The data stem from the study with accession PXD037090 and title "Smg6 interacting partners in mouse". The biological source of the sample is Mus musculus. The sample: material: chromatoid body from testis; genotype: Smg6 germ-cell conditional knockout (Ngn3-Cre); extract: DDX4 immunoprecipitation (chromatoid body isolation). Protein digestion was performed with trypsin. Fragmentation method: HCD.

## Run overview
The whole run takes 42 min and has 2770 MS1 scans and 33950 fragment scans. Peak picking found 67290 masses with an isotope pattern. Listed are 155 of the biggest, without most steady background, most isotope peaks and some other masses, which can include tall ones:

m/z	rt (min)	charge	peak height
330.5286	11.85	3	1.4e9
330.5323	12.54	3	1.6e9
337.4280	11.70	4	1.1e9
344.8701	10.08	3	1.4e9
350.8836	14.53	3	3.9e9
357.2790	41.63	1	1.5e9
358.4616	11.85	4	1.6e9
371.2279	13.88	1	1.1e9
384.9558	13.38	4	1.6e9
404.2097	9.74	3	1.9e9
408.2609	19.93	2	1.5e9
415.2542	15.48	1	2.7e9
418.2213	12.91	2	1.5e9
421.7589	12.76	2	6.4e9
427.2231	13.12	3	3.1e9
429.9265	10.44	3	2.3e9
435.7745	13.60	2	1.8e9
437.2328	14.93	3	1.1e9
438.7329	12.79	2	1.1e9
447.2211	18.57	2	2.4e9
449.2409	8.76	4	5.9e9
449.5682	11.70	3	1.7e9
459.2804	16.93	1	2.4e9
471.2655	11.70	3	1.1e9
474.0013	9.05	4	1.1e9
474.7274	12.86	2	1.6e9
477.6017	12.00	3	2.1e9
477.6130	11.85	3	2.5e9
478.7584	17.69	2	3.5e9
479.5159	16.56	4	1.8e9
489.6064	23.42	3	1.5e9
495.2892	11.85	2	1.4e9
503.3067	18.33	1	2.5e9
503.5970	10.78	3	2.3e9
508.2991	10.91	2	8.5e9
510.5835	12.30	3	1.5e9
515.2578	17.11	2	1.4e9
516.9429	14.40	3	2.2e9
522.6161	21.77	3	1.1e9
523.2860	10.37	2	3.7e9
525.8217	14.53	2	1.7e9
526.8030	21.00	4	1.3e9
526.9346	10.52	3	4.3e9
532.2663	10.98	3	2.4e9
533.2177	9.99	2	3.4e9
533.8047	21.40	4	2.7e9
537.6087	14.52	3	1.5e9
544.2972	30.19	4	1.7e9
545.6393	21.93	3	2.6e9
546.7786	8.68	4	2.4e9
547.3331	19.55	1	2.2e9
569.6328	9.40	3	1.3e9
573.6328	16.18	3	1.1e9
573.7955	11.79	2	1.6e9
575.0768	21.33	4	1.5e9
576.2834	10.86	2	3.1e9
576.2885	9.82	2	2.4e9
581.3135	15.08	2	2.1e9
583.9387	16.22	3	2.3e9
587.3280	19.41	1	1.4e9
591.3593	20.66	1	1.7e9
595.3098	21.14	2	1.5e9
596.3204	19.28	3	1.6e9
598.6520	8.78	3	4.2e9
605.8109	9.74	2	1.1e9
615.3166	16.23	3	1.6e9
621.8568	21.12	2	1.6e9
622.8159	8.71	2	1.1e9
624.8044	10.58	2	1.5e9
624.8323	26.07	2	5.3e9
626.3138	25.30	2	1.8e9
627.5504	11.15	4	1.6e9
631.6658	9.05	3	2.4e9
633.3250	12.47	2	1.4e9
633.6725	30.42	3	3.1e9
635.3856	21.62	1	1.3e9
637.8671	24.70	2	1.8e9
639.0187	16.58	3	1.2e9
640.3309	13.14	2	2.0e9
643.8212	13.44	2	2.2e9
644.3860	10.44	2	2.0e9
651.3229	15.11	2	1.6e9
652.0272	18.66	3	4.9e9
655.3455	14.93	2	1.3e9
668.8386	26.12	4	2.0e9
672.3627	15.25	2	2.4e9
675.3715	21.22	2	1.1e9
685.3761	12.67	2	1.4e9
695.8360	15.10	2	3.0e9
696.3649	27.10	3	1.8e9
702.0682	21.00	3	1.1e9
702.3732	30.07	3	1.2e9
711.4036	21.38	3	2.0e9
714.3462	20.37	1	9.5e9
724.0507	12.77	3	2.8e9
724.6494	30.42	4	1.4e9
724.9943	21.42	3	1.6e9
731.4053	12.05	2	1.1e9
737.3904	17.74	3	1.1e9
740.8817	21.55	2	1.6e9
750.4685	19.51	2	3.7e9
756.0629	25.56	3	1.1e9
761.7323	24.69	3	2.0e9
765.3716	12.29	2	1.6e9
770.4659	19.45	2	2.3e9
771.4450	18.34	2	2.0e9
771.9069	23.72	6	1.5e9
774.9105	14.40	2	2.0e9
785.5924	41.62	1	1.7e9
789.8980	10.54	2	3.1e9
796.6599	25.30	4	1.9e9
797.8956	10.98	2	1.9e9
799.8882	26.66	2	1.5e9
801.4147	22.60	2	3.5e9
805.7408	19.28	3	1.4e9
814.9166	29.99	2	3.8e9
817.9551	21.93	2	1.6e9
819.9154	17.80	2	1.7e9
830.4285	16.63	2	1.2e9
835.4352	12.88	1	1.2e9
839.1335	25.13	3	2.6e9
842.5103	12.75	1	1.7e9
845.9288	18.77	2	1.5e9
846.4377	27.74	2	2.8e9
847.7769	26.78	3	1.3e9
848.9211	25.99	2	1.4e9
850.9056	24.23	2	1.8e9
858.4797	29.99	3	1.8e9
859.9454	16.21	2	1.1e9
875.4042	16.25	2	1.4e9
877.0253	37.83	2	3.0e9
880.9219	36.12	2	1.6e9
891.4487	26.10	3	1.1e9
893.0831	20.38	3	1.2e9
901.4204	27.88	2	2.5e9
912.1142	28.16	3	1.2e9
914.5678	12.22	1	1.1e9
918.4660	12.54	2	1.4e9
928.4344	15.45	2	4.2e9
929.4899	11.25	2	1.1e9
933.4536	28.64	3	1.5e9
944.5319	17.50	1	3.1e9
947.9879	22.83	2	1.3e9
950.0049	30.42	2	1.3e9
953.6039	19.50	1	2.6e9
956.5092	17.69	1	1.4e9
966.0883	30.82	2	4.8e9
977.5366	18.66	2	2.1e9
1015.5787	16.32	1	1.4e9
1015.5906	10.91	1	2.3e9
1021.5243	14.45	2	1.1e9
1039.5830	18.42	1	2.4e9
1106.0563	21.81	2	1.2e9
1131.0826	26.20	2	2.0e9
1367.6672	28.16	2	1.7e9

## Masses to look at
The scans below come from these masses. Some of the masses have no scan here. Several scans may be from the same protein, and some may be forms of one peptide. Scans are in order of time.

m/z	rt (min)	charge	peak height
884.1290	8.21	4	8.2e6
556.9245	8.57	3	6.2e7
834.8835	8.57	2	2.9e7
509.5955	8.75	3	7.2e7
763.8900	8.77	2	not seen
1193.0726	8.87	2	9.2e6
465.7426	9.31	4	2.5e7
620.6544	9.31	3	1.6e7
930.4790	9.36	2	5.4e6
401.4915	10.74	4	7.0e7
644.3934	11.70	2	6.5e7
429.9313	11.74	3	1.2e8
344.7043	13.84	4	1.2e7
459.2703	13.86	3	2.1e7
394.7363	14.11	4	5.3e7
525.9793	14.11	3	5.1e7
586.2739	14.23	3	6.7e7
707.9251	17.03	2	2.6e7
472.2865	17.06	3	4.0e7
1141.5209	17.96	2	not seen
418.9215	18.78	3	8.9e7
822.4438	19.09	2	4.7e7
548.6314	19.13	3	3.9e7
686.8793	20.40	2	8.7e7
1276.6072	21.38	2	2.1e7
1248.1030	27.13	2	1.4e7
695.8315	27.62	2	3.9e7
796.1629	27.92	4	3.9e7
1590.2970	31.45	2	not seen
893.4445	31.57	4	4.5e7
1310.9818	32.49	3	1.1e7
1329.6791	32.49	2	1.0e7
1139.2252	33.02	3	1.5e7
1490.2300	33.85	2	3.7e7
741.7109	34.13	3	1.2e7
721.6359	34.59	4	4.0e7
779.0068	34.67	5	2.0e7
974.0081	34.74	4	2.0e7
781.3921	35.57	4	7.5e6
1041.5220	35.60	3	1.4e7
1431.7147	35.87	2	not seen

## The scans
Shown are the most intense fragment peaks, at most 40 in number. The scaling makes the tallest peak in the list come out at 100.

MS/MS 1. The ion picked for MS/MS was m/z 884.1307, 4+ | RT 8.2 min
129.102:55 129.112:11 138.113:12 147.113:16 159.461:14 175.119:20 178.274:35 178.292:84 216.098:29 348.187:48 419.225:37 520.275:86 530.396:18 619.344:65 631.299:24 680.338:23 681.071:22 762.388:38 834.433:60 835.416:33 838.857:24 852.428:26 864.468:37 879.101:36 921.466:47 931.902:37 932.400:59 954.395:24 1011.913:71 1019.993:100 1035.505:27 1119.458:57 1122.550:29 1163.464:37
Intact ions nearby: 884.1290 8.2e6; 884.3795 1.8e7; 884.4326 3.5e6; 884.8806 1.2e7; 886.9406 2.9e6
Ranked matches:
* SSSSGSHQDSATSEGDRSVC(+57.02)SQSSSNSSQVTAGSGK (prob. 90%)
Source protein: CDKN2A-interacting protein (Cdkn2aip, Q8BI72)
Explained peaks:
ion	m/z
y(1)-H2O	129.10
y(1)	147.11
internal SQ	216.10
y(4)	348.19
y(5)	419.23
y(6)	520.28
y(7)	619.34
y(9)	834.43
b(17)(2+)	838.86
y(10)	921.47
b(19)(2+)	931.90
b(19)(2+) iso1	932.40
b(20)(2+)	1011.91
y(11)	1035.51
b(22)(2+)	1119.46
y(12)	1122.55

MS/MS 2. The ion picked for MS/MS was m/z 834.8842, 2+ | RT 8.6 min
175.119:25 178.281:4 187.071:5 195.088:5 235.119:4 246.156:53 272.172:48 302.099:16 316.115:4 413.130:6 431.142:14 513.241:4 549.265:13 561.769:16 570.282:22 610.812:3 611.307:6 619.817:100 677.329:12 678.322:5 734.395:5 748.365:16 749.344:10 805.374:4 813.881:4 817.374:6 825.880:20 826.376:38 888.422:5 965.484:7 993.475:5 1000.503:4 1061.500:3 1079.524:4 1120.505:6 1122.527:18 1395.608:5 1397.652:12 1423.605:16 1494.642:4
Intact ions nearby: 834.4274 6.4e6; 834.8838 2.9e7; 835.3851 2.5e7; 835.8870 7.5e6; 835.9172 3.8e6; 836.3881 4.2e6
Ranked matches:
* (+42.01)-SGEDVPHRAESSEAR (prob. 99%)
Source protein: 26S proteasome non-ATPase regulatory subunit 9 (Psmd9, Q9CR00)
Explained peaks:
ion	m/z
y(1)	175.12
b(2)	187.07
internal PH	235.12
y(2)	246.16
internal GED	302.10
b(3)	316.12
b(4)-H2O	413.13
b(4)	431.14
y(9)-NH3(2+)	513.24
y(5)	549.27
y(10)-NH3(2+)	561.77
y(10)(2+)	570.28
y(11)-H2O(2+)	610.81
y(11)-NH3(2+)	611.31
y(11)(2+)	619.82
y(12)(2+)	677.33
y(7)	749.34
p-H2O(2+)	825.88
p-NH3(2+)	826.38
y(8)-NH3	888.42
b(10)	1120.51
y(10)-NH3	1122.53
a(13)	1395.61
b(13)	1423.61
b(14)	1494.64

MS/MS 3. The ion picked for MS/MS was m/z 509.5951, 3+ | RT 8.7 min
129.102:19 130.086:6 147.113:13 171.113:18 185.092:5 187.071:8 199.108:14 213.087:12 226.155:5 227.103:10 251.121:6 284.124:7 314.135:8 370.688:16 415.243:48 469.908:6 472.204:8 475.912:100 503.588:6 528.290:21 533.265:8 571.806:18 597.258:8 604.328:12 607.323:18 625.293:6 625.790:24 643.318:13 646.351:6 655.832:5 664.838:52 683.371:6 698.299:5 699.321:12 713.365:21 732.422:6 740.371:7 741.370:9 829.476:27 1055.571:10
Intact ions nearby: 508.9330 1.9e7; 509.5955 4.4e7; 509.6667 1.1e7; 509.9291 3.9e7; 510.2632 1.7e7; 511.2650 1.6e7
Ranked matches:
* TPDASPEPKDQTLK (prob. 99%)
Source protein: 26S proteasome non-ATPase regulatory subunit 1 (Psmd1, Q3TXS7)
Explained peaks:
ion	m/z
y(1)-H2O	129.10
y(1)-NH3	130.09
y(1)	147.11
a(2)	171.11
internal SP	185.09
internal DA	187.07
b(2)	199.11
internal PD	213.09
internal PK	226.16
internal PE	227.10
internal PDA	284.12
b(3)	314.14
y(7)(2+)	415.24
b(5)	472.20
y(13)(3+)	475.91
p-H2O(3+)	503.59
y(9)(2+)	528.29
y(10)(2+)	571.81
y(5)	604.33
y(11)(2+)	607.32
b(12)-H2O(2+)	625.29
y(12)-H2O(2+)	655.83
y(12)(2+)	664.84
internal PKDQTL	683.37
b(7)	698.30
y(13)(2+)	713.37
y(6)	732.42
y(7)	829.48
y(9)	1055.57

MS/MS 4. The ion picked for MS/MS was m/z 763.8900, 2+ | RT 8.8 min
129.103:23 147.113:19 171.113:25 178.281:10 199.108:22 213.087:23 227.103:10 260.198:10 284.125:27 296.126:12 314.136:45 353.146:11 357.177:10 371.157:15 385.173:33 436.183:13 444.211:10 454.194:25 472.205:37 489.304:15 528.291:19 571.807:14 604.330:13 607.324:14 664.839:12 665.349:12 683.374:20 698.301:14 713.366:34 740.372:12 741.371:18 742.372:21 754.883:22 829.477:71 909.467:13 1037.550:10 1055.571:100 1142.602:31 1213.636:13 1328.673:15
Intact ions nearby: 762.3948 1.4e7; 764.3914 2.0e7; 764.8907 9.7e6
The same neutral mass as scan 3, in a different charge state and at about the same time. Shared peaks include scan 3's y(5), y(7), y(9), y(9)(2+), y(10)(2+), y(11)(2+), y(12)(2+) and y(13)(2+).
Ranked matches:
* TPDASPEPKDQTLK (prob. 99%)
Source protein: 26S proteasome non-ATPase regulatory subunit 1 (Psmd1, Q3TXS7)
Explained peaks:
ion	m/z
y(1)-H2O	129.10
y(1)	147.11
a(2)	171.11
b(2)	199.11
internal PD	213.09
internal PE	227.10
y(2)	260.20
internal PDA	284.13
b(3)-H2O	296.13
b(3)	314.14
a(4)	357.18
internal PDAS	371.16
b(4)	385.17
a(5)	444.21
b(5)-H2O	454.19
b(5)	472.21
y(4)	489.30
y(9)(2+)	528.29
y(10)(2+)	571.81
y(5)	604.33
y(11)(2+)	607.32
y(12)(2+)	664.84
internal PKDQTL	683.37
b(7)	698.30
y(13)(2+)	713.37
p-H2O(2+)	754.88
y(7)	829.48
y(9)	1055.57
y(10)	1142.60
y(11)	1213.64
y(12)	1328.67

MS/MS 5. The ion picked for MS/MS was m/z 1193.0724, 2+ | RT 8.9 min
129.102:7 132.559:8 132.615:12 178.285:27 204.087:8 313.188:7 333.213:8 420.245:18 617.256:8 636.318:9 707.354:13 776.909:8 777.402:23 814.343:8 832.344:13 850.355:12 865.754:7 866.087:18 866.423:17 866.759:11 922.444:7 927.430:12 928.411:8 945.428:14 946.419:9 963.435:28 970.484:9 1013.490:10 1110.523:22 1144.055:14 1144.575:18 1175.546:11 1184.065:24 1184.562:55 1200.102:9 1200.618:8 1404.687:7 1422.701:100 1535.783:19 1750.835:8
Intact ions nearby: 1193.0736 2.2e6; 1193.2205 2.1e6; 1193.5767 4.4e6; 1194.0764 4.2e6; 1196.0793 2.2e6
Ranked matches:
* SGSQSSTSQLPSKSTSQASESSVK (prob. 90%)
Source protein: CDKN2A-interacting protein (Cdkn2aip, Q8BI72)
Explained peaks:
ion	m/z
y(1)-H2O	129.10
internal PSK	313.19
y(3)	333.21
y(4)	420.25
b(7)-H2O	617.26
y(6)	636.32
y(7)	707.35
b(9)-H2O	832.34
b(9)	850.36
y(9)	922.44
b(10)-H2O	945.43
b(10)	963.44
y(20)(2+)	1013.49
y(11)	1110.52
p-H2O(2+)	1184.07
p-NH3(2+)	1184.56
y(14)-H2O	1404.69
y(14)	1422.70
y(15)	1535.78

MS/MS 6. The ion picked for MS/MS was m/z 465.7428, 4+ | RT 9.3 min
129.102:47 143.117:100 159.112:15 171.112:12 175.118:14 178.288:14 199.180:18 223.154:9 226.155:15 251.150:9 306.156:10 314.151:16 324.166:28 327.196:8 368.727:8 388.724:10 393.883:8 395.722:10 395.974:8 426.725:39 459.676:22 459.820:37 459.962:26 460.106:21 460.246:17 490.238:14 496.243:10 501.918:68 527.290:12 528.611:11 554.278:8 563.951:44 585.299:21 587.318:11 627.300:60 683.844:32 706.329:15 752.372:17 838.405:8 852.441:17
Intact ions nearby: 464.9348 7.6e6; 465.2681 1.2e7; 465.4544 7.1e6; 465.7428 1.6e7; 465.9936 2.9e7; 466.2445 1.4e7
Ranked matches:
* GISVHISNAEPKHNSNR (prob. 90%)
Source protein: TAR DNA-binding protein 43 (Tardbp, Q921F2)
Explained peaks:
ion	m/z
a(2)	143.12
b(2)	171.11
y(1)	175.12
internal HI-CO	223.15
internal PK	226.16
internal HI	251.15
internal SVH-H2O	306.16
y(5)(2+)	314.15
internal SVH	324.17
y(7)(2+)	426.73
y(4)	490.24
b(10)-NH3(2+)	496.24
y(13)(3+)	501.92
y(15)(3+)	563.95
y(5)	627.30
y(12)(2+)	683.84
y(13)(2+)	752.37
y(7)	852.44

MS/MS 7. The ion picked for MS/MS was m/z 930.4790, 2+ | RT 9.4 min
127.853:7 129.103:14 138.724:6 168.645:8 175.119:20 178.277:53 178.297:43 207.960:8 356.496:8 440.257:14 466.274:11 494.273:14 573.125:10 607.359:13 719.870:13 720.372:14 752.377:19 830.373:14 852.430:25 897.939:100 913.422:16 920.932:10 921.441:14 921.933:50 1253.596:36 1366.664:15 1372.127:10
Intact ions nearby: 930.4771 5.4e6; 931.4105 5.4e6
Ranked matches:
* GISVHISNAEPKHNSNR (prob. 90%)
Source protein: TAR DNA-binding protein 43 (Tardbp, Q921F2)
Explained peaks:
ion	m/z
y(1)	175.12
b(5)	494.27
b(6)	607.36
y(13)(2+)	752.38
y(11)	1253.60
y(12)	1366.66

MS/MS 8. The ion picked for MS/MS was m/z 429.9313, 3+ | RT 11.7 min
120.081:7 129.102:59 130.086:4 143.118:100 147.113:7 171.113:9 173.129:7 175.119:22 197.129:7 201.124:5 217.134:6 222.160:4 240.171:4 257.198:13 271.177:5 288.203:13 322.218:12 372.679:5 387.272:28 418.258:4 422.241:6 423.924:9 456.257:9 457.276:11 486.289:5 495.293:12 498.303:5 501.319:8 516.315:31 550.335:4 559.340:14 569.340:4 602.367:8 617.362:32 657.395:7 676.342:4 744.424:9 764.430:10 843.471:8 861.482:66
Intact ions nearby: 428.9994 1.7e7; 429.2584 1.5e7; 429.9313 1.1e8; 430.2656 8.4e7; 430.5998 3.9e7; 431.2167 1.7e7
Ranked matches:
* GIKKPFTEVIR (prob. 99%)
Source protein: Alanine aminotransferase 2 (Gpt2, Q8BGT5)
Explained peaks:
ion	m/z
imm(F)	120.08
a(2)	143.12
b(2)	171.11
y(1)	175.12
internal KK	257.20
y(2)-NH3	271.18
y(2)	288.20
y(3)	387.27
y(7)-H2O(2+)	422.24
p-H2O(3+)	423.92
y(8)-H2O(2+)	486.29
y(8)(2+)	495.29
y(4)-H2O	498.30
internal KKPF	501.32
y(4)	516.32
y(9)-H2O(2+)	550.34
y(9)(2+)	559.34
y(5)	617.36
y(6)	764.43
y(7)-H2O	843.47
y(7)	861.48

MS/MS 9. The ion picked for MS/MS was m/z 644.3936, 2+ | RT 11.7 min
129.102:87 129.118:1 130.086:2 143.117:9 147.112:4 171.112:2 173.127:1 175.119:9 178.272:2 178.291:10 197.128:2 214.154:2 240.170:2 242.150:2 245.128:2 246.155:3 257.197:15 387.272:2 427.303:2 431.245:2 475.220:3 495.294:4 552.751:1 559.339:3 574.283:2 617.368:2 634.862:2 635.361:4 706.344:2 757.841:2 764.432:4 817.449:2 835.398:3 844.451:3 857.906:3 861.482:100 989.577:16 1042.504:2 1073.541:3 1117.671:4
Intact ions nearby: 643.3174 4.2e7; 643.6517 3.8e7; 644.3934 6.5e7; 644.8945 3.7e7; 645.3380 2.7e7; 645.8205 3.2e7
Same neutral mass as scan 8, in a different charge state and at about the same time. Recurring here: that scan's b(2), y(1), y(3), y(5), y(6), y(7), y(8)(2+) and y(9)(2+).
Ranked matches:
* GIKKPFTEVIR (prob. 99%)
Source protein: Alanine aminotransferase 2 (Gpt2, Q8BGT5)
Explained peaks:
ion	m/z
a(2)	143.12
b(2)	171.11
y(1)	175.12
internal PF	245.13
internal KK	257.20
y(3)	387.27
b(4)	427.30
y(7)(2+)	431.25
internal PFTE	475.22
y(8)(2+)	495.29
y(9)(2+)	559.34
internal PFTEV	574.28
y(5)	617.37
y(6)	764.43
y(7)-NH3	844.45
y(7)	861.48
y(8)	989.58
y(9)	1117.67

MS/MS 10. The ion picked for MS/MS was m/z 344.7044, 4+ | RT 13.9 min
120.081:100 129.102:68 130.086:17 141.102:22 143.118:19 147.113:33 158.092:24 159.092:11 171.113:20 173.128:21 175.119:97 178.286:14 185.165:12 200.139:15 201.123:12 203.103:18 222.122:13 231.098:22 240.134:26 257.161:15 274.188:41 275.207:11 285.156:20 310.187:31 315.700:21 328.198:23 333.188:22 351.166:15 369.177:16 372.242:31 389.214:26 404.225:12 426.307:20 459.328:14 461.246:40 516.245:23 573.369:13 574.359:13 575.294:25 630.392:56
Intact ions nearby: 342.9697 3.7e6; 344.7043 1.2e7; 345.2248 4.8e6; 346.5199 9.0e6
Ranked matches:
* EKEFVLGNLAKK (prob. 99%)
Source protein: Alanine aminotransferase 2 (Gpt2, Q8BGT5)
Explained peaks:
ion	m/z
imm(F)	120.08
y(1)-H2O	129.10
y(1)-NH3	130.09
y(1)	147.11
b(2)-H2O	240.13
y(2)	275.21
internal LGN	285.16
y(6)(2+)	315.70
b(3)-H2O	369.18
y(7)(2+)	372.24
y(4)	459.33
b(4)-H2O	516.25
y(5)	573.37
y(6)	630.39

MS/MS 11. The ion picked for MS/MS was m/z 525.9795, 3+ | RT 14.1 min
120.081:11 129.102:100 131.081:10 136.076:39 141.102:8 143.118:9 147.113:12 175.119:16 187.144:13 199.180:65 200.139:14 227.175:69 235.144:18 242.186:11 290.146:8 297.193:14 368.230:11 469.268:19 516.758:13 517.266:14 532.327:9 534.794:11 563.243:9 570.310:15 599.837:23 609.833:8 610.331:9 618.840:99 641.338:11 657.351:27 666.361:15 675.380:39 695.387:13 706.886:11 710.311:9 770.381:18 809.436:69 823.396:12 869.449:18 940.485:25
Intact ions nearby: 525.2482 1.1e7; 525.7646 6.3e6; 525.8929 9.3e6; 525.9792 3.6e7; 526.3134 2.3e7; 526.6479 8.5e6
Ranked matches:
* ILIPAKAVEAAQSHK (prob. 99%)
Source protein: Alanine aminotransferase 2 (Gpt2, Q8BGT5)
Explained peaks:
ion	m/z
y(1)-H2O	129.10
y(1)	147.11
a(2)	199.18
internal AK	200.14
b(2)	227.18
internal PAK	297.19
internal PAKA	368.23
y(10)(2+)	534.79
y(12)-H2O(2+)	609.83
y(12)-NH3(2+)	610.33
y(12)(2+)	618.84
y(6)	641.34
y(13)(2+)	675.38
y(7)	770.38
y(8)	869.45
y(9)	940.49

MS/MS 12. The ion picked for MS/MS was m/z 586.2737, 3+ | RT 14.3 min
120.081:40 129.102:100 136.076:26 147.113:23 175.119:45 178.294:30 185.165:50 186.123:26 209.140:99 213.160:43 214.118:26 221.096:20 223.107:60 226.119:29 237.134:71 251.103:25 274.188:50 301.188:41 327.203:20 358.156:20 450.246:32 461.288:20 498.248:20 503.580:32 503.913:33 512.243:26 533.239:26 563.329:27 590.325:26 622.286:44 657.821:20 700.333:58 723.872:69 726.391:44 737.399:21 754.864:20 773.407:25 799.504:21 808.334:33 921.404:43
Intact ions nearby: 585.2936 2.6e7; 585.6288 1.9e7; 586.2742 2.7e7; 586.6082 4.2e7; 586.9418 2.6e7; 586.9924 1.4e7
Ranked matches:
* HVNVLYHC(+57.02)YGVGHMA (prob. 99%)
Source protein: Cilia- and flagella-associated protein 300 (Cfap300, Q8CC70)
Explained peaks:
ion	m/z
imm(Y)	136.08
a(2)	209.14
internal GVG	214.12
y(2)	221.10
b(2)	237.13
internal NVL	327.20
y(3)	358.16
b(4)	450.25
b(8)(2+)	512.24
b(5)	563.33
b(10)(2+)	622.29
b(12)(2+)	700.33
b(6)	726.39

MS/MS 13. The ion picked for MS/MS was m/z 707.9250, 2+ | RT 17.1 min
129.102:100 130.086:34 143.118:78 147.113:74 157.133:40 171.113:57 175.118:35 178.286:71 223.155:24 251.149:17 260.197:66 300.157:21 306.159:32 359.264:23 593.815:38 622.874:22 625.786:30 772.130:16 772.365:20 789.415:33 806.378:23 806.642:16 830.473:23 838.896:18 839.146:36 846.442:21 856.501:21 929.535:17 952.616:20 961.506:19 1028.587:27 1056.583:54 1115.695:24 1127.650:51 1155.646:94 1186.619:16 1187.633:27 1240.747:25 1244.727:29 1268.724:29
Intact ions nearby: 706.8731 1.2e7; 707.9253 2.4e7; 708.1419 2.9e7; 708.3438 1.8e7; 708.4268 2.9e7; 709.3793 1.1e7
Ranked matches:
* AVEYAVRGPIVLK (prob. 99%)
Source protein: Alanine aminotransferase 2 (Gpt2, Q8BGT5)
Explained peaks:
ion	m/z
y(1)-H2O	129.10
y(1)-NH3	130.09
a(2)	143.12
y(1)	147.11
b(2)	171.11
y(2)	260.20
b(3)	300.16
y(3)	359.26
y(11)(2+)	622.87
b(7)	789.42
b(8)	846.44
y(9)	952.62
a(10)	1028.59
b(10)	1056.58
y(10)	1115.70
a(11)	1127.65
b(11)	1155.65
y(11)	1244.73
b(12)	1268.72

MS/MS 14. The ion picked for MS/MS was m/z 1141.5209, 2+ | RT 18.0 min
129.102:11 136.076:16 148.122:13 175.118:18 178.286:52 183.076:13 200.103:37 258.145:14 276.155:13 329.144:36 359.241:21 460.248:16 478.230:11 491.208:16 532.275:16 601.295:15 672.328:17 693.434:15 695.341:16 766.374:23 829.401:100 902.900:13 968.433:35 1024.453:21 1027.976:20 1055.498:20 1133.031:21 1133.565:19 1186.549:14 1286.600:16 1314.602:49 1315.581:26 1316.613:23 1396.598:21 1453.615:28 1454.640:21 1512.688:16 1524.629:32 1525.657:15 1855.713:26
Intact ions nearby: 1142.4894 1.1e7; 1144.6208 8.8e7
Ranked matches:
* LDTLRDDPEMQPTYEMAEK (prob. 90%)
Source protein: Radial spoke head protein 6 homolog A (Rsph6a, Q8CDR2)
Explained peaks:
ion	m/z
y(1)-H2O	129.10
imm(Y)	136.08
y(2)-H2O	258.15
y(2)	276.16
y(4)	478.23
internal PTYE	491.21
b(7)	829.40
b(15)(2+)	902.90
y(8)	968.43
b(9)	1055.50
b(10)	1186.55
a(11)	1286.60
b(11)	1314.60
y(12)	1453.62
b(13)	1512.69
Looks chimeric with: AQEVSDEGADQEEEAYLRED (2+), giving b(2) 200.10, b(3) 329.14, y(6) 766.37, y(8) 1024.45, y(13) 1524.63

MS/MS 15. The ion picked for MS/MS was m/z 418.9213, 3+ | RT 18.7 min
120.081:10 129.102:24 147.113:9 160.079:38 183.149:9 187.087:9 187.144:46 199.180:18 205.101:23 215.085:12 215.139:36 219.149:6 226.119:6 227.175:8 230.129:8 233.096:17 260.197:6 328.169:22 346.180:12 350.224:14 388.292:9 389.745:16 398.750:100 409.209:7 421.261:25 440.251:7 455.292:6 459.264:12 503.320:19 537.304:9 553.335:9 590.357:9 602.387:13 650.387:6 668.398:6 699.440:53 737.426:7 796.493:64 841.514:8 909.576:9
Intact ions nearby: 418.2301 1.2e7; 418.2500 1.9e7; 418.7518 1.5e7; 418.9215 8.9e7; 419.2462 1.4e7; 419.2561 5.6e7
Ranked matches:
* MTILPPVDKLK (prob. 99%)
Source protein: Alanine aminotransferase 2 (Gpt2, Q8BGT5)
Explained peaks:
ion	m/z
y(1)-H2O	129.10
y(1)	147.11
internal TI-CO	187.14
internal IL-CO	199.18
a(2)	205.10
b(2)-H2O	215.09
internal TI	215.14
internal IL	227.18
b(2)	233.10
y(2)	260.20
b(3)-H2O	328.17
b(3)	346.18
y(6)(2+)	350.22
y(3)	388.29
y(7)-H2O(2+)	389.75
y(7)(2+)	398.75
internal PPVD	409.21
internal PVDK	440.25
y(8)(2+)	455.29
b(4)	459.26
y(4)	503.32
internal PPVDK	537.30
internal PVDKL	553.34
y(5)	602.39
internal PPVDKL	650.39
y(6)	699.44
y(7)	796.49
y(8)	909.58

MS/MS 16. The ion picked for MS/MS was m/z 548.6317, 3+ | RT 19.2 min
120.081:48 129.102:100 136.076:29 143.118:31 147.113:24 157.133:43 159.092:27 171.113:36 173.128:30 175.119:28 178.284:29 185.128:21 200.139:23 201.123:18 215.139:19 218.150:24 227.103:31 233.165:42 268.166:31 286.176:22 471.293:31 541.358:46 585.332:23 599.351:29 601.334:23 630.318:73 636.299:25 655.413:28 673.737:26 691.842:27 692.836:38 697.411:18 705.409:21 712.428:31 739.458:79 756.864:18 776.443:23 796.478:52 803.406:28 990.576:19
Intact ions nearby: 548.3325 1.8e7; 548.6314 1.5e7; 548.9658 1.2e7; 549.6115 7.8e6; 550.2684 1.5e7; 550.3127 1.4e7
Ranked matches:
* DRILTLESMNPQVK (prob. 90%)
Source protein: Alanine aminotransferase 2 (Gpt2, Q8BGT5)
Explained peaks:
ion	m/z
y(1)-H2O	129.10
y(1)	147.11
y(4)	471.29
y(5)	585.33
b(5)	599.35
b(6)	712.43
y(7)	803.41

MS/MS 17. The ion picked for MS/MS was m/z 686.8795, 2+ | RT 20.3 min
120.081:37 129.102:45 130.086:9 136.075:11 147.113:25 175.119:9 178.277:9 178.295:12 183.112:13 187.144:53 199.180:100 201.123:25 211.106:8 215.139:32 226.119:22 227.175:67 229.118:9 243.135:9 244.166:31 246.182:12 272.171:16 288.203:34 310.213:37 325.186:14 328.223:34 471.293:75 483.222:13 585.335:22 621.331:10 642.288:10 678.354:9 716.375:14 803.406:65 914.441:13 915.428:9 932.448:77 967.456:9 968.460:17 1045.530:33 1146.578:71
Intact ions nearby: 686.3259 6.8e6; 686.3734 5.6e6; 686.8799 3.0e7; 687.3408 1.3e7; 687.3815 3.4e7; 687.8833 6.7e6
Against scan 16, this peptide measures about 271.13 Da lighter. Recurring here: scan 16's y(1), y(4), y(5) and y(7). Moved by the same mass: scan 16's b(5) to 328.22 (b(3) here).
Ranked matches:
* ILTLESMNPQVK (prob. 99%)
Source protein: Alanine aminotransferase 2 (Gpt2, Q8BGT5)
Explained peaks:
ion	m/z
y(1)-H2O	129.10
y(1)-NH3	130.09
y(1)	147.11
internal LT-CO	187.14
a(2)	199.18
internal LT	215.14
internal PQ	226.12
b(2)	227.18
internal LE	243.14
y(2)	246.18
b(3)-H2O	310.21
internal PQV	325.19
b(3)	328.22
y(4)	471.29
y(5)	585.34
y(11)-H2O(2+)	621.33
y(6)	716.38
y(7)	803.41
y(8)-H2O	914.44
y(8)-NH3	915.43
y(8)	932.45
y(9)	1045.53
y(10)	1146.58

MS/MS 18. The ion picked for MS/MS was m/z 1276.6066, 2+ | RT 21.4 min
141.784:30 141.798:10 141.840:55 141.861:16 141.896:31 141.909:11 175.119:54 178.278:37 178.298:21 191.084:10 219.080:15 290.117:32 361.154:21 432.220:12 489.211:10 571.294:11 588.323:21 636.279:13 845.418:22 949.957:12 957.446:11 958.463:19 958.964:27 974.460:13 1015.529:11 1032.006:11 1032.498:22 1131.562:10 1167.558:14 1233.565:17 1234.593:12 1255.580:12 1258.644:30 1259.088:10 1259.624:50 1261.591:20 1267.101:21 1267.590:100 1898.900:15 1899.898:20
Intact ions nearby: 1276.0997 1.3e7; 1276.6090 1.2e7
Ranked matches:
* SMAAQFPVQNNLFEEQERQER picked at isotope +1 (prob. 99%)
Source protein: TRAF-type zinc finger domain-containing protein 1 (Trafd1, Q3UDK1)
Explained peaks:
ion	m/z
y(1)	175.12
a(2)	191.08
b(2)	219.08
b(3)	290.12
b(4)	361.15
y(3)	432.22
b(5)	489.21
y(4)-NH3	571.29
y(4)	588.32
b(6)	636.28
y(6)	845.42
y(15)-NH3(2+)	949.96
y(7)-NH3	957.45
y(15)(2+)	958.46
y(15)(2+) iso1	958.96
y(7)	974.46
y(16)(2+)	1032.01
y(18)(2+)	1131.56
y(9)-NH3	1233.57
p-H2O(2+)	1267.10
p-NH3(2+)	1267.59
y(15)-NH3	1898.90
y(15)-NH3 iso1	1899.90

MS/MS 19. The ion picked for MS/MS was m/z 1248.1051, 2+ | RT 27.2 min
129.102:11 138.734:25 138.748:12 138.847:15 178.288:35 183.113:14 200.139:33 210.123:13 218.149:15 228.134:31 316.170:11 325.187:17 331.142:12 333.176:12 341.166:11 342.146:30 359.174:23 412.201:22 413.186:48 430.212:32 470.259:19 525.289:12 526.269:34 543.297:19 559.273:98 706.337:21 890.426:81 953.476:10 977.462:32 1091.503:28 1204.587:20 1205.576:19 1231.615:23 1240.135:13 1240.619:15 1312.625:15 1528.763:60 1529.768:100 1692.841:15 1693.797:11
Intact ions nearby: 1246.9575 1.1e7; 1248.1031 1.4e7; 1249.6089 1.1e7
Ranked matches:
* QVMALC(+57.02)TYPNLLNSPSFPEDAK (prob. 99%)
Source protein: Alanine aminotransferase 2 (Gpt2, Q8BGT5)
Explained peaks:
ion	m/z
y(1)-H2O	129.10
a(2)	200.14
b(2)-H2O	210.12
y(2)	218.15
b(2)	228.13
internal MAL	316.17
internal PNL	325.19
y(3)	333.18
b(3)-H2O	341.17
b(3)-NH3	342.15
b(3)	359.17
b(4)-H2O	412.20
b(4)-NH3	413.19
b(4)	430.21
b(5)-H2O	525.29
b(5)-NH3	526.27
b(5)	543.30
y(5)	559.27
y(6)	706.34
y(8)	890.43
y(9)	977.46
y(10)	1091.50
y(11)	1204.59
y(14)	1528.76
y(14) iso1	1529.77

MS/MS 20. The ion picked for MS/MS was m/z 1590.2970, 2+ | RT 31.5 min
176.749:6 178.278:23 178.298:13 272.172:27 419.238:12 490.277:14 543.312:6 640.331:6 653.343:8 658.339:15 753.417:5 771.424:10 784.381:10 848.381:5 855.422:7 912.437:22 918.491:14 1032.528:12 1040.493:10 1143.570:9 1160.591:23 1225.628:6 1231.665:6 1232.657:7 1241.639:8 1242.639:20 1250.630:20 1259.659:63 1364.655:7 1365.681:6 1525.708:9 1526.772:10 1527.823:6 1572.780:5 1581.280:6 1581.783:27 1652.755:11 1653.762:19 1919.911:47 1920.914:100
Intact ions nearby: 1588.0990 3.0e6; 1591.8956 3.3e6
Ranked matches:
* AKLTEDLFNQVPGIQC(+57.02)NPLQGAMYAFPR picked at isotope +1 (prob. 99%)
Source protein: Alanine aminotransferase 2 (Gpt2, Q8BGT5)
Explained peaks:
ion	m/z
y(2)	272.17
y(3)	419.24
y(4)	490.28
b(5)	543.31
b(6)-H2O	640.33
y(5)	653.34
b(6)	658.34
b(7)-H2O	753.42
b(7)	771.42
y(6)	784.38
y(7)	855.42
y(8)	912.44
b(8)	918.49
b(9)	1032.53
y(9)	1040.49
b(10)-NH3	1143.57
b(10)	1160.59
a(11)	1231.67
b(11)-H2O	1241.64
b(11)-NH3	1242.64
y(11)	1250.63
b(11)	1259.66
y(12)	1364.66
p-NH3(2+)	1581.28
p-NH3(2+) iso1	1581.78
y(14)	1652.76
y(14) iso1	1653.76
y(17)	1919.91
y(17) iso1	1920.91

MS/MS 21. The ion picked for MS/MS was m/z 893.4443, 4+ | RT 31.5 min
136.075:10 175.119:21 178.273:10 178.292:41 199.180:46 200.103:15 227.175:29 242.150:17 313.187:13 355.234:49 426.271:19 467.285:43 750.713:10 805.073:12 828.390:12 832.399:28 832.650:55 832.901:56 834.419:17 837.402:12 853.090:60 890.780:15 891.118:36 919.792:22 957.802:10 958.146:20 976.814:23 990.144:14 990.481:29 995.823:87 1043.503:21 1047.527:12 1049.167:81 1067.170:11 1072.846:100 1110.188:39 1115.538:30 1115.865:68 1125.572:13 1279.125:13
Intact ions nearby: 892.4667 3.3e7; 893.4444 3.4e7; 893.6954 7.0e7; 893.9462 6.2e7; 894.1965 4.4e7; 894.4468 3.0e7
Ranked matches:
* ILQAC(+57.02)GGNSLGSYSASQGVNC(+57.02)IREDVAAFITRR (prob. 90%)
Source protein: Alanine aminotransferase 2 (Gpt2, Q8BGT5)
Explained peaks:
ion	m/z
imm(Y)	136.08
y(1)	175.12
a(2)	199.18
internal QA	200.10
b(2)	227.18
internal LQ	242.15
internal LQA	313.19
b(3)	355.23
b(4)	426.27
y(8)(2+)	467.29
y(20)(3+)	750.71
y(21)(3+)	805.07
y(23)(3+)	853.09
y(24)(3+)	890.78
y(24)(3+) iso1	891.12
y(25)(3+)	919.79
y(26)(3+)	957.80
y(27)(3+)	976.81
y(28)(3+)	995.82
y(29)(3+)	1049.17
y(30)(3+)	1072.85
y(31)(3+)	1115.54
y(31)(3+) iso1	1115.87
y(20)(2+)	1125.57
y(23)(2+)	1279.13

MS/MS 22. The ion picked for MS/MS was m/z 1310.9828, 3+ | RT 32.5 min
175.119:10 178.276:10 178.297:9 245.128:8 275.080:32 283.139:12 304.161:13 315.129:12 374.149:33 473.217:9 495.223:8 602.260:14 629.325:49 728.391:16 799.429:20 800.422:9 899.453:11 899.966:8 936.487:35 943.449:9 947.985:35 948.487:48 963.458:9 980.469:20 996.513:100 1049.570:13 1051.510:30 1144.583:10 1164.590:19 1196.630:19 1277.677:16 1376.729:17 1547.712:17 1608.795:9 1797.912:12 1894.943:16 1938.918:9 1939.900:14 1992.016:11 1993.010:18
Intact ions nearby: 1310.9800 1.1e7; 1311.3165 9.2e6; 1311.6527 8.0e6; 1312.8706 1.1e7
Ranked matches: unknown

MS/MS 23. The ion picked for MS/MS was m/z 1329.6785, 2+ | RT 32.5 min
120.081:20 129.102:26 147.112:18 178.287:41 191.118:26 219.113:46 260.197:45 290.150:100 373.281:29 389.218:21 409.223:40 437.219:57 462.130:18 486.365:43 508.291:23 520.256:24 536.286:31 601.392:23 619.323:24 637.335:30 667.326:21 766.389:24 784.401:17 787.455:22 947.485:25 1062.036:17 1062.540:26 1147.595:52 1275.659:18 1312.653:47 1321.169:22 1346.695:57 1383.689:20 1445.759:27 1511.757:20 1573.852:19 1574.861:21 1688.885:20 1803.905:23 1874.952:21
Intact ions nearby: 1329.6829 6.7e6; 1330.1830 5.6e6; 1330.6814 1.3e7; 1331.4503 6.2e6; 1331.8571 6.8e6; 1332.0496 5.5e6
Ranked matches:
* AFAFVTFADDKVAQSLC(+57.02)GEDLIIK (prob. 99%)
Source protein: TAR DNA-binding protein 43 (Tardbp, Q921F2)
Explained peaks:
ion	m/z
imm(F)	120.08
y(1)-H2O	129.10
y(1)	147.11
a(2)	191.12
b(2)	219.11
y(2)	260.20
b(3)	290.15
y(3)	373.28
a(4)	409.22
b(4)	437.22
internal C(+57.02)GED	462.13
y(4)	486.37
a(5)	508.29
b(5)	536.29
y(5)	601.39
b(6)-H2O	619.32
b(6)	637.34
b(7)-H2O	766.39
b(7)	784.40
y(7)	787.46
y(8)	947.49
y(19)(2+)	1062.04
y(19)(2+) iso1	1062.54
y(10)	1147.60
y(11)	1275.66
b(12)	1312.65
p-NH3(2+)	1321.17
y(12)	1346.70
b(13)	1383.69
y(13)	1445.76
b(14)	1511.76
y(14)	1573.85
y(14) iso1	1574.86
y(15)	1688.89
y(16)	1803.91
y(17)	1874.95

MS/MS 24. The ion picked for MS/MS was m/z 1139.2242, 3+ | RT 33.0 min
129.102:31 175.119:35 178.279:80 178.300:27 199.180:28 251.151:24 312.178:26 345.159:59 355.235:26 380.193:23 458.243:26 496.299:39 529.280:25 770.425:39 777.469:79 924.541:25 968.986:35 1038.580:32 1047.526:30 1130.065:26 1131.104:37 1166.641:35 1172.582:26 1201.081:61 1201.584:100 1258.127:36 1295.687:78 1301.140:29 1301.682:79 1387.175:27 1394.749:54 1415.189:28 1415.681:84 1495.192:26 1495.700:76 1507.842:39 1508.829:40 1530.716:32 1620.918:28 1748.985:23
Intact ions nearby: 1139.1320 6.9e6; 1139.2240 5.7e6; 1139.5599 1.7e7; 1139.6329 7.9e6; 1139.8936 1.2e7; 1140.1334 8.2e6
Ranked matches:
* ILQAC(+57.02)GGNSLGSYSASQGVNC(+57.02)IREDVAAFITR picked at isotope +1 (prob. 90%)
Source protein: Alanine aminotransferase 2 (Gpt2, Q8BGT5)
Explained peaks:
ion	m/z
y(1)	175.12
a(2)	199.18
b(3)	355.24
y(7)	777.47
y(19)(2+)	1047.53
y(21)(2+)	1172.58
y(22)(2+)	1201.08
y(22)(2+) iso1	1201.58
y(24)(2+)	1301.14
y(27)(2+)	1415.19
y(27)(2+) iso1	1415.68
y(28)(2+)	1495.19
y(28)(2+) iso1	1495.70
y(29)(2+)	1530.72

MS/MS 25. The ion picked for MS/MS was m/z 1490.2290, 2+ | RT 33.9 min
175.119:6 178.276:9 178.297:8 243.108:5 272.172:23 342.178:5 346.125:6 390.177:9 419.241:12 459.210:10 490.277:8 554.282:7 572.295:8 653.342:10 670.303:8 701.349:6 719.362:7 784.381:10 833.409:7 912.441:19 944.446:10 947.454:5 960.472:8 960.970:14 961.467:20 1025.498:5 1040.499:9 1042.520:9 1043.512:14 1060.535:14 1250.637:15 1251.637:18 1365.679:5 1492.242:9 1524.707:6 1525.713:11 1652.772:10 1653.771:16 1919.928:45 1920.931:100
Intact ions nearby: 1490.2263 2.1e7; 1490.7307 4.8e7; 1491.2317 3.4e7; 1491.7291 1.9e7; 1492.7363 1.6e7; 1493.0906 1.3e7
Ranked matches:
* LTEDLFNQVPGIQC(+57.02)NPLQGAMYAFPR (prob. 99%)
Source protein: Alanine aminotransferase 2 (Gpt2, Q8BGT5)
Explained peaks:
ion	m/z
y(1)	175.12
internal NQ	243.11
y(2)	272.17
internal NQV	342.18
internal TED	346.13
internal FNQ	390.18
y(3)	419.24
b(4)	459.21
y(4)	490.28
b(5)-H2O	554.28
b(5)	572.30
y(5)	653.34
internal PGIQC(+57.02)N	670.30
b(6)-H2O	701.35
b(6)	719.36
y(6)	784.38
b(7)	833.41
y(8)	912.44
b(8)-NH3	944.45
y(17)(2+)	960.47
y(17)(2+) iso1	960.97
b(8)	961.47
y(9)	1040.50
b(9)-H2O	1042.52
b(9)-NH3	1043.51
b(9)	1060.54
y(11)	1250.64
y(11) iso1	1251.64
y(13)	1524.71
y(13) iso1	1525.71
y(14)	1652.77
y(14) iso1	1653.77
y(17)	1919.93
y(17) iso1	1920.93

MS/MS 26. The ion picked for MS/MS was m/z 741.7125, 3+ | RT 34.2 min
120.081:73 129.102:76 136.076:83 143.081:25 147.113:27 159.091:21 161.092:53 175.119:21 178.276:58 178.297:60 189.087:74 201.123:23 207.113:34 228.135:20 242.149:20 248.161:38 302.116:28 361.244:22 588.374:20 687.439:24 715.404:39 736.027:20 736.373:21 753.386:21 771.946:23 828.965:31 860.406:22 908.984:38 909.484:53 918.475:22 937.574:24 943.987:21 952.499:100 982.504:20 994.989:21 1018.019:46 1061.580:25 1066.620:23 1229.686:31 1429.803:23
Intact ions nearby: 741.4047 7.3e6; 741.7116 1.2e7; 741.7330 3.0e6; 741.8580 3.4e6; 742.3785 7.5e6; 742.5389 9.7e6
Ranked matches:
* TSMSC(+57.02)NLSLYEHLVNLLTK (prob. 99%)
Source protein: Radial spoke head protein 6 homolog A (Rsph6a, Q8CDR2)
Explained peaks:
ion	m/z
y(1)-H2O	129.10
imm(Y)	136.08
y(1)	147.11
a(2)	161.09
b(2)	189.09
internal LS	201.12
internal NL	228.14
y(2)	248.16
b(3)-H2O	302.12
y(3)	361.24
y(5)	588.37
y(6)	687.44
y(12)(2+)	715.40
p-NH3(3+)	736.03
y(13)(2+)	771.95
y(14)(2+)	828.97
y(15)(2+)	908.98
y(15)(2+) iso1	909.48
y(8)	937.57
y(16)-NH3(2+)	943.99
y(16)(2+)	952.50
y(17)(2+)	1018.02
y(9)	1066.62
y(10)	1229.69
y(12)	1429.80

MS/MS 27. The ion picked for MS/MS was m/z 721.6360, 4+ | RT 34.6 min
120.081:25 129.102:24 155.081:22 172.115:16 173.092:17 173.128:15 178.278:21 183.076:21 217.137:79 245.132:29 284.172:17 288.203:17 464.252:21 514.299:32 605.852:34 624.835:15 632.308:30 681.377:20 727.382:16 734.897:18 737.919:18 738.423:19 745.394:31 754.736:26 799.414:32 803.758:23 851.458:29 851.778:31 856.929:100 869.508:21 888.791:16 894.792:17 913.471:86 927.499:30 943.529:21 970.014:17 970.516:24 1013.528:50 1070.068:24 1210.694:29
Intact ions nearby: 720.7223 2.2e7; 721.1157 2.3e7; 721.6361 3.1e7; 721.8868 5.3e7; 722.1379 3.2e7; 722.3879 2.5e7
Ranked matches:
* MITSAAGIISLLDEEEPQLKEFALHK (prob. 90%)
Source protein: 26S proteasome non-ATPase regulatory subunit 1 (Psmd1, Q3TXS7)
Explained peaks:
ion	m/z
imm(F)	120.08
y(1)-H2O	129.10
a(2)	217.14
b(2)	245.13
y(2)	284.17
y(10)(2+)	605.85
b(7)	632.31
b(8)-H2O	727.38
y(12)(2+)	734.90
b(8)	745.39
y(13)(2+)	799.41
y(14)(2+)	856.93
y(15)(2+)	913.47
b(10)-H2O	927.50
y(16)(2+)	970.01
y(16)(2+) iso1	970.52
y(17)(2+)	1013.53
y(18)(2+)	1070.07
y(10)	1210.69

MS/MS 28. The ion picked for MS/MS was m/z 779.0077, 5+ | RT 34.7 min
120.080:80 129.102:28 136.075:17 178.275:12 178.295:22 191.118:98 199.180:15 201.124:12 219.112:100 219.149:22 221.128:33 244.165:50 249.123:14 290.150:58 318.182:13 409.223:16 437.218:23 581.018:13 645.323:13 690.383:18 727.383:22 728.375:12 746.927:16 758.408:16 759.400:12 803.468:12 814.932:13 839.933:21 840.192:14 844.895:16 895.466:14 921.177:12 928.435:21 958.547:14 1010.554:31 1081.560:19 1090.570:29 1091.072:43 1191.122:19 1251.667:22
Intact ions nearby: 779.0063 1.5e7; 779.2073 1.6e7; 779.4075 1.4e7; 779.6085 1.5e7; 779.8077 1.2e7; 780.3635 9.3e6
Against scan 23, this peptide measures about 1232.66 Da heavier. Recurring here: scan 23's b(2), b(3) and b(4).
Ranked matches:
* AFAFVTFADDKVAQSLC(+57.02)GEDLIIKGISVHISNAEPK (prob. 90%)
Source protein: TAR DNA-binding protein 43 (Tardbp, Q921F2)
Explained peaks:
ion	m/z
imm(F)	120.08
y(1)-H2O	129.10
a(2)	191.12
internal VT	201.12
b(2)	219.11
internal TF-CO	221.13
y(2)	244.17
internal TF	249.12
b(3)	290.15
internal AFV	318.18
a(4)	409.22
b(4)	437.22
y(6)	645.32
y(13)(2+)	690.38
y(20)(3+)	727.38
y(14)(2+)	746.93
y(7)	758.41
y(15)(2+)	803.47
y(8)	895.47
y(19)(2+)	1010.55
y(10)	1081.56
y(20)(2+)	1090.57
y(20)(2+) iso1	1091.07
y(12)	1251.67

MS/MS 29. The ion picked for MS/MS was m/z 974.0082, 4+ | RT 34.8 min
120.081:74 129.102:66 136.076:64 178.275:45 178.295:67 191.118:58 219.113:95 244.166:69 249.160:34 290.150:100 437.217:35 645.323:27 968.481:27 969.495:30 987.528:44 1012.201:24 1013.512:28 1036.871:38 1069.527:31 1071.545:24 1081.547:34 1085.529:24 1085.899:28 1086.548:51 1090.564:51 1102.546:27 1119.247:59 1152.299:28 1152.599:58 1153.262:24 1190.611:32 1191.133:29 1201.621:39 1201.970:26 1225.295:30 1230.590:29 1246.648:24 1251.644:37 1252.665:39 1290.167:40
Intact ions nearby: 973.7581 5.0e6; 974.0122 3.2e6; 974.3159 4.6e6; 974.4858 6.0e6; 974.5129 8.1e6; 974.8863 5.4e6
Ranked matches:
* AFAFVTFADDKVAQSLC(+57.02)GEDLIIKGISVHISNAEPK picked at isotope +2 (prob. 90%)
Source protein: TAR DNA-binding protein 43 (Tardbp, Q921F2)
Explained peaks:
ion	m/z
imm(F)	120.08
y(1)-H2O	129.10
a(2)	191.12
b(2)	219.11
y(2)	244.17
b(3)	290.15
b(4)	437.22
y(6)	645.32
y(10)	1081.55
y(20)(2+)	1090.56
y(31)(3+)	1119.25
y(22)(2+)	1190.61
y(12)	1251.64
y(24)(2+)	1290.17

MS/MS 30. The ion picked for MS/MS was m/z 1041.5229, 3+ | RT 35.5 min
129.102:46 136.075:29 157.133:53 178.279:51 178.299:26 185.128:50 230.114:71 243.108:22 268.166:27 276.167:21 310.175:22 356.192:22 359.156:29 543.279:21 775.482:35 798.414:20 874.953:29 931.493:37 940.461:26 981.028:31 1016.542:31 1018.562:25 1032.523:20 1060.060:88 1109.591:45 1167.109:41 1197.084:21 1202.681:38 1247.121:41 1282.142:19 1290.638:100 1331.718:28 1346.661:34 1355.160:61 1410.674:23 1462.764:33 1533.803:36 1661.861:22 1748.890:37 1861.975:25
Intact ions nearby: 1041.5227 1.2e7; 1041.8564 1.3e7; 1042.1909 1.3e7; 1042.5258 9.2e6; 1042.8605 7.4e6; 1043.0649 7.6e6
Ranked matches:
* ALTQESC(+57.02)DVSAVLSQAMEALQDRPVLYK (prob. 99%)
Source protein: Conserved oligomeric Golgi complex subunit 6 (Cog6, Q8R3I3)
Explained peaks:
ion	m/z
y(1)-H2O	129.10
imm(Y)	136.08
a(2)	157.13
b(2)	185.13
internal TQ	230.11
b(3)-H2O	268.17
y(2)	310.18
internal TQE	359.16
b(5)	543.28
y(6)	775.48
y(15)(2+)	874.95
y(16)(2+)	931.49
y(17)(2+)	981.03
y(18)(2+)	1016.54
y(8)	1018.56
y(19)(2+)	1060.06
y(20)(2+)	1109.59
y(21)(2+)	1167.11
y(10)	1202.68
y(22)(2+)	1247.12
y(23)(2+)	1290.64
y(11)	1331.72
y(24)(2+)	1355.16
y(25)-NH3(2+)	1410.67
y(12)	1462.76
y(13)	1533.80
y(14)	1661.86
y(15)	1748.89
y(16)	1861.98

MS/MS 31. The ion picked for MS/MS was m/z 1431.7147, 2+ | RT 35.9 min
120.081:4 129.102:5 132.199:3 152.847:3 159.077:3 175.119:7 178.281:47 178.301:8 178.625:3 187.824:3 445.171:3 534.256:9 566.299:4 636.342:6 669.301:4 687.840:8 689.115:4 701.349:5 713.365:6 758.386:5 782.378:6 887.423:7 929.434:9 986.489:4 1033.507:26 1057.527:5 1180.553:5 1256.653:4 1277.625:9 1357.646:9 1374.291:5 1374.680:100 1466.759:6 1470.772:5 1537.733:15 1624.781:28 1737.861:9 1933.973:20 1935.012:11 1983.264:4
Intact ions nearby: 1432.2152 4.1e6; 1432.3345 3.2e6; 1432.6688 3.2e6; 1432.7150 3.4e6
Ranked matches:
* FFTGFLDTPVISYPPFPGNEANYLR (prob. 90%)
Source protein: Radial spoke head protein 6 homolog A (Rsph6a, Q8CDR2)
Explained peaks:
ion	m/z
imm(F)	120.08
internal TG	159.08
y(1)	175.12
y(5)	636.34
y(12)(2+)	687.84
b(6)	713.37
b(8)	929.43
y(9)	1033.51
y(11)	1277.63
y(12)-NH3	1357.65
y(12)	1374.68
y(13)	1537.73
y(14)	1624.78
y(15)	1737.86
y(17)	1933.97

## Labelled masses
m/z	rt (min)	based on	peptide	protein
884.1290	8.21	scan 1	SSSSGSHQDSATSEGDRSVC(+57.02)SQSSSNSSQVTAGSGK	Cdkn2aip
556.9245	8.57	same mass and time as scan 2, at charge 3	(+42.01)-SGEDVPHRAESSEAR	Psmd9
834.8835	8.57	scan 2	(+42.01)-SGEDVPHRAESSEAR	Psmd9
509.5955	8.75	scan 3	TPDASPEPKDQTLK	Psmd1
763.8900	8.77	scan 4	TPDASPEPKDQTLK	Psmd1
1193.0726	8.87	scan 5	SGSQSSTSQLPSKSTSQASESSVK	Cdkn2aip
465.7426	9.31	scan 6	GISVHISNAEPKHNSNR	Tardbp
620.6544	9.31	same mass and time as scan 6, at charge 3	GISVHISNAEPKHNSNR	Tardbp
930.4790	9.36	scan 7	GISVHISNAEPKHNSNR	Tardbp
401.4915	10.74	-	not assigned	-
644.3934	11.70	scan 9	GIKKPFTEVIR	Gpt2
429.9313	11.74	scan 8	GIKKPFTEVIR	Gpt2
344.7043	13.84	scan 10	EKEFVLGNLAKK	Gpt2
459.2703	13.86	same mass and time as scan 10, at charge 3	EKEFVLGNLAKK	Gpt2
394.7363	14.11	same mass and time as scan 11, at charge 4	ILIPAKAVEAAQSHK	Gpt2
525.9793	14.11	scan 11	ILIPAKAVEAAQSHK	Gpt2
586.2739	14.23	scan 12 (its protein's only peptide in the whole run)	HVNVLYHC(+57.02)YGVGHMA	Cfap300 (rests on one peptide)
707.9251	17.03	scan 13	AVEYAVRGPIVLK	Gpt2
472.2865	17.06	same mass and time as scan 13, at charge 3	AVEYAVRGPIVLK	Gpt2
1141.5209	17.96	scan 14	LDTLRDDPEMQPTYEMAEK	Rsph6a
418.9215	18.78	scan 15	MTILPPVDKLK	Gpt2
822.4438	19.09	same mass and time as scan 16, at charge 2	DRILTLESMNPQVK	Gpt2
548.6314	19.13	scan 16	DRILTLESMNPQVK	Gpt2
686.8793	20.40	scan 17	ILTLESMNPQVK	Gpt2
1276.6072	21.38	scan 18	SMAAQFPVQNNLFEEQERQER picked at isotope +1	Trafd1
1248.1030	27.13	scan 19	QVMALC(+57.02)TYPNLLNSPSFPEDAK	Gpt2
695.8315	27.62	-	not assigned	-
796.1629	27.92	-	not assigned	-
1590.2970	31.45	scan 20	AKLTEDLFNQVPGIQC(+57.02)NPLQGAMYAFPR picked at isotope +1	Gpt2
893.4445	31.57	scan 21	ILQAC(+57.02)GGNSLGSYSASQGVNC(+57.02)IREDVAAFITRR	Gpt2
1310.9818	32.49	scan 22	not assigned	-
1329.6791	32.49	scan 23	AFAFVTFADDKVAQSLC(+57.02)GEDLIIK	Tardbp
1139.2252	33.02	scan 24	ILQAC(+57.02)GGNSLGSYSASQGVNC(+57.02)IREDVAAFITR picked at isotope +1	Gpt2
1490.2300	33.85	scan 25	LTEDLFNQVPGIQC(+57.02)NPLQGAMYAFPR	Gpt2
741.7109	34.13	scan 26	TSMSC(+57.02)NLSLYEHLVNLLTK	Rsph6a
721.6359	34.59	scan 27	MITSAAGIISLLDEEEPQLKEFALHK	Psmd1
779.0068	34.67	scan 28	AFAFVTFADDKVAQSLC(+57.02)GEDLIIKGISVHISNAEPK	Tardbp
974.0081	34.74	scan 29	AFAFVTFADDKVAQSLC(+57.02)GEDLIIKGISVHISNAEPK picked at isotope +2	Tardbp
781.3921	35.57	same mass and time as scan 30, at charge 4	ALTQESC(+57.02)DVSAVLSQAMEALQDRPVLYK	Cog6
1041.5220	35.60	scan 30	ALTQESC(+57.02)DVSAVLSQAMEALQDRPVLYK	Cog6
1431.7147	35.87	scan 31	FFTGFLDTPVISYPPFPGNEANYLR	Rsph6a

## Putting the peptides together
- Scans 1 and 5: 2 peptides of CDKN2A-interacting protein (Cdkn2aip, Q8BI72). These scans cover residues 187-222 and 382-405 of its 563 residues.
- Scans 3, 4 and 27: 2 peptides of 26S proteasome non-ATPase regulatory subunit 1 (Psmd1, Q3TXS7). These scans cover residues 1-26 and 311-324 of its 953 residues.
- Scans 6, 7, 23, 28 and 29: 3 peptides of TAR DNA-binding protein 43 (Tardbp, Q921F2). These scans cover residues 228-268 of its 414 residues.
- Scans 8, 9, 10, 11, 13, 15, 16, 17, 19, 20, 21, 24 and 25: 12 peptides of Alanine aminotransferase 2 (Gpt2, Q8BGT5). These scans cover residues 45-71, 82-92, 111-132, 138-170, 404-458 and 494-504 of its 522 residues.
- Scans 14, 26 and 31: 3 peptides of Radial spoke head protein 6 homolog A (Rsph6a, Q8CDR2). These scans cover residues 202-220, 249-267 and 449-473 of its 708 residues.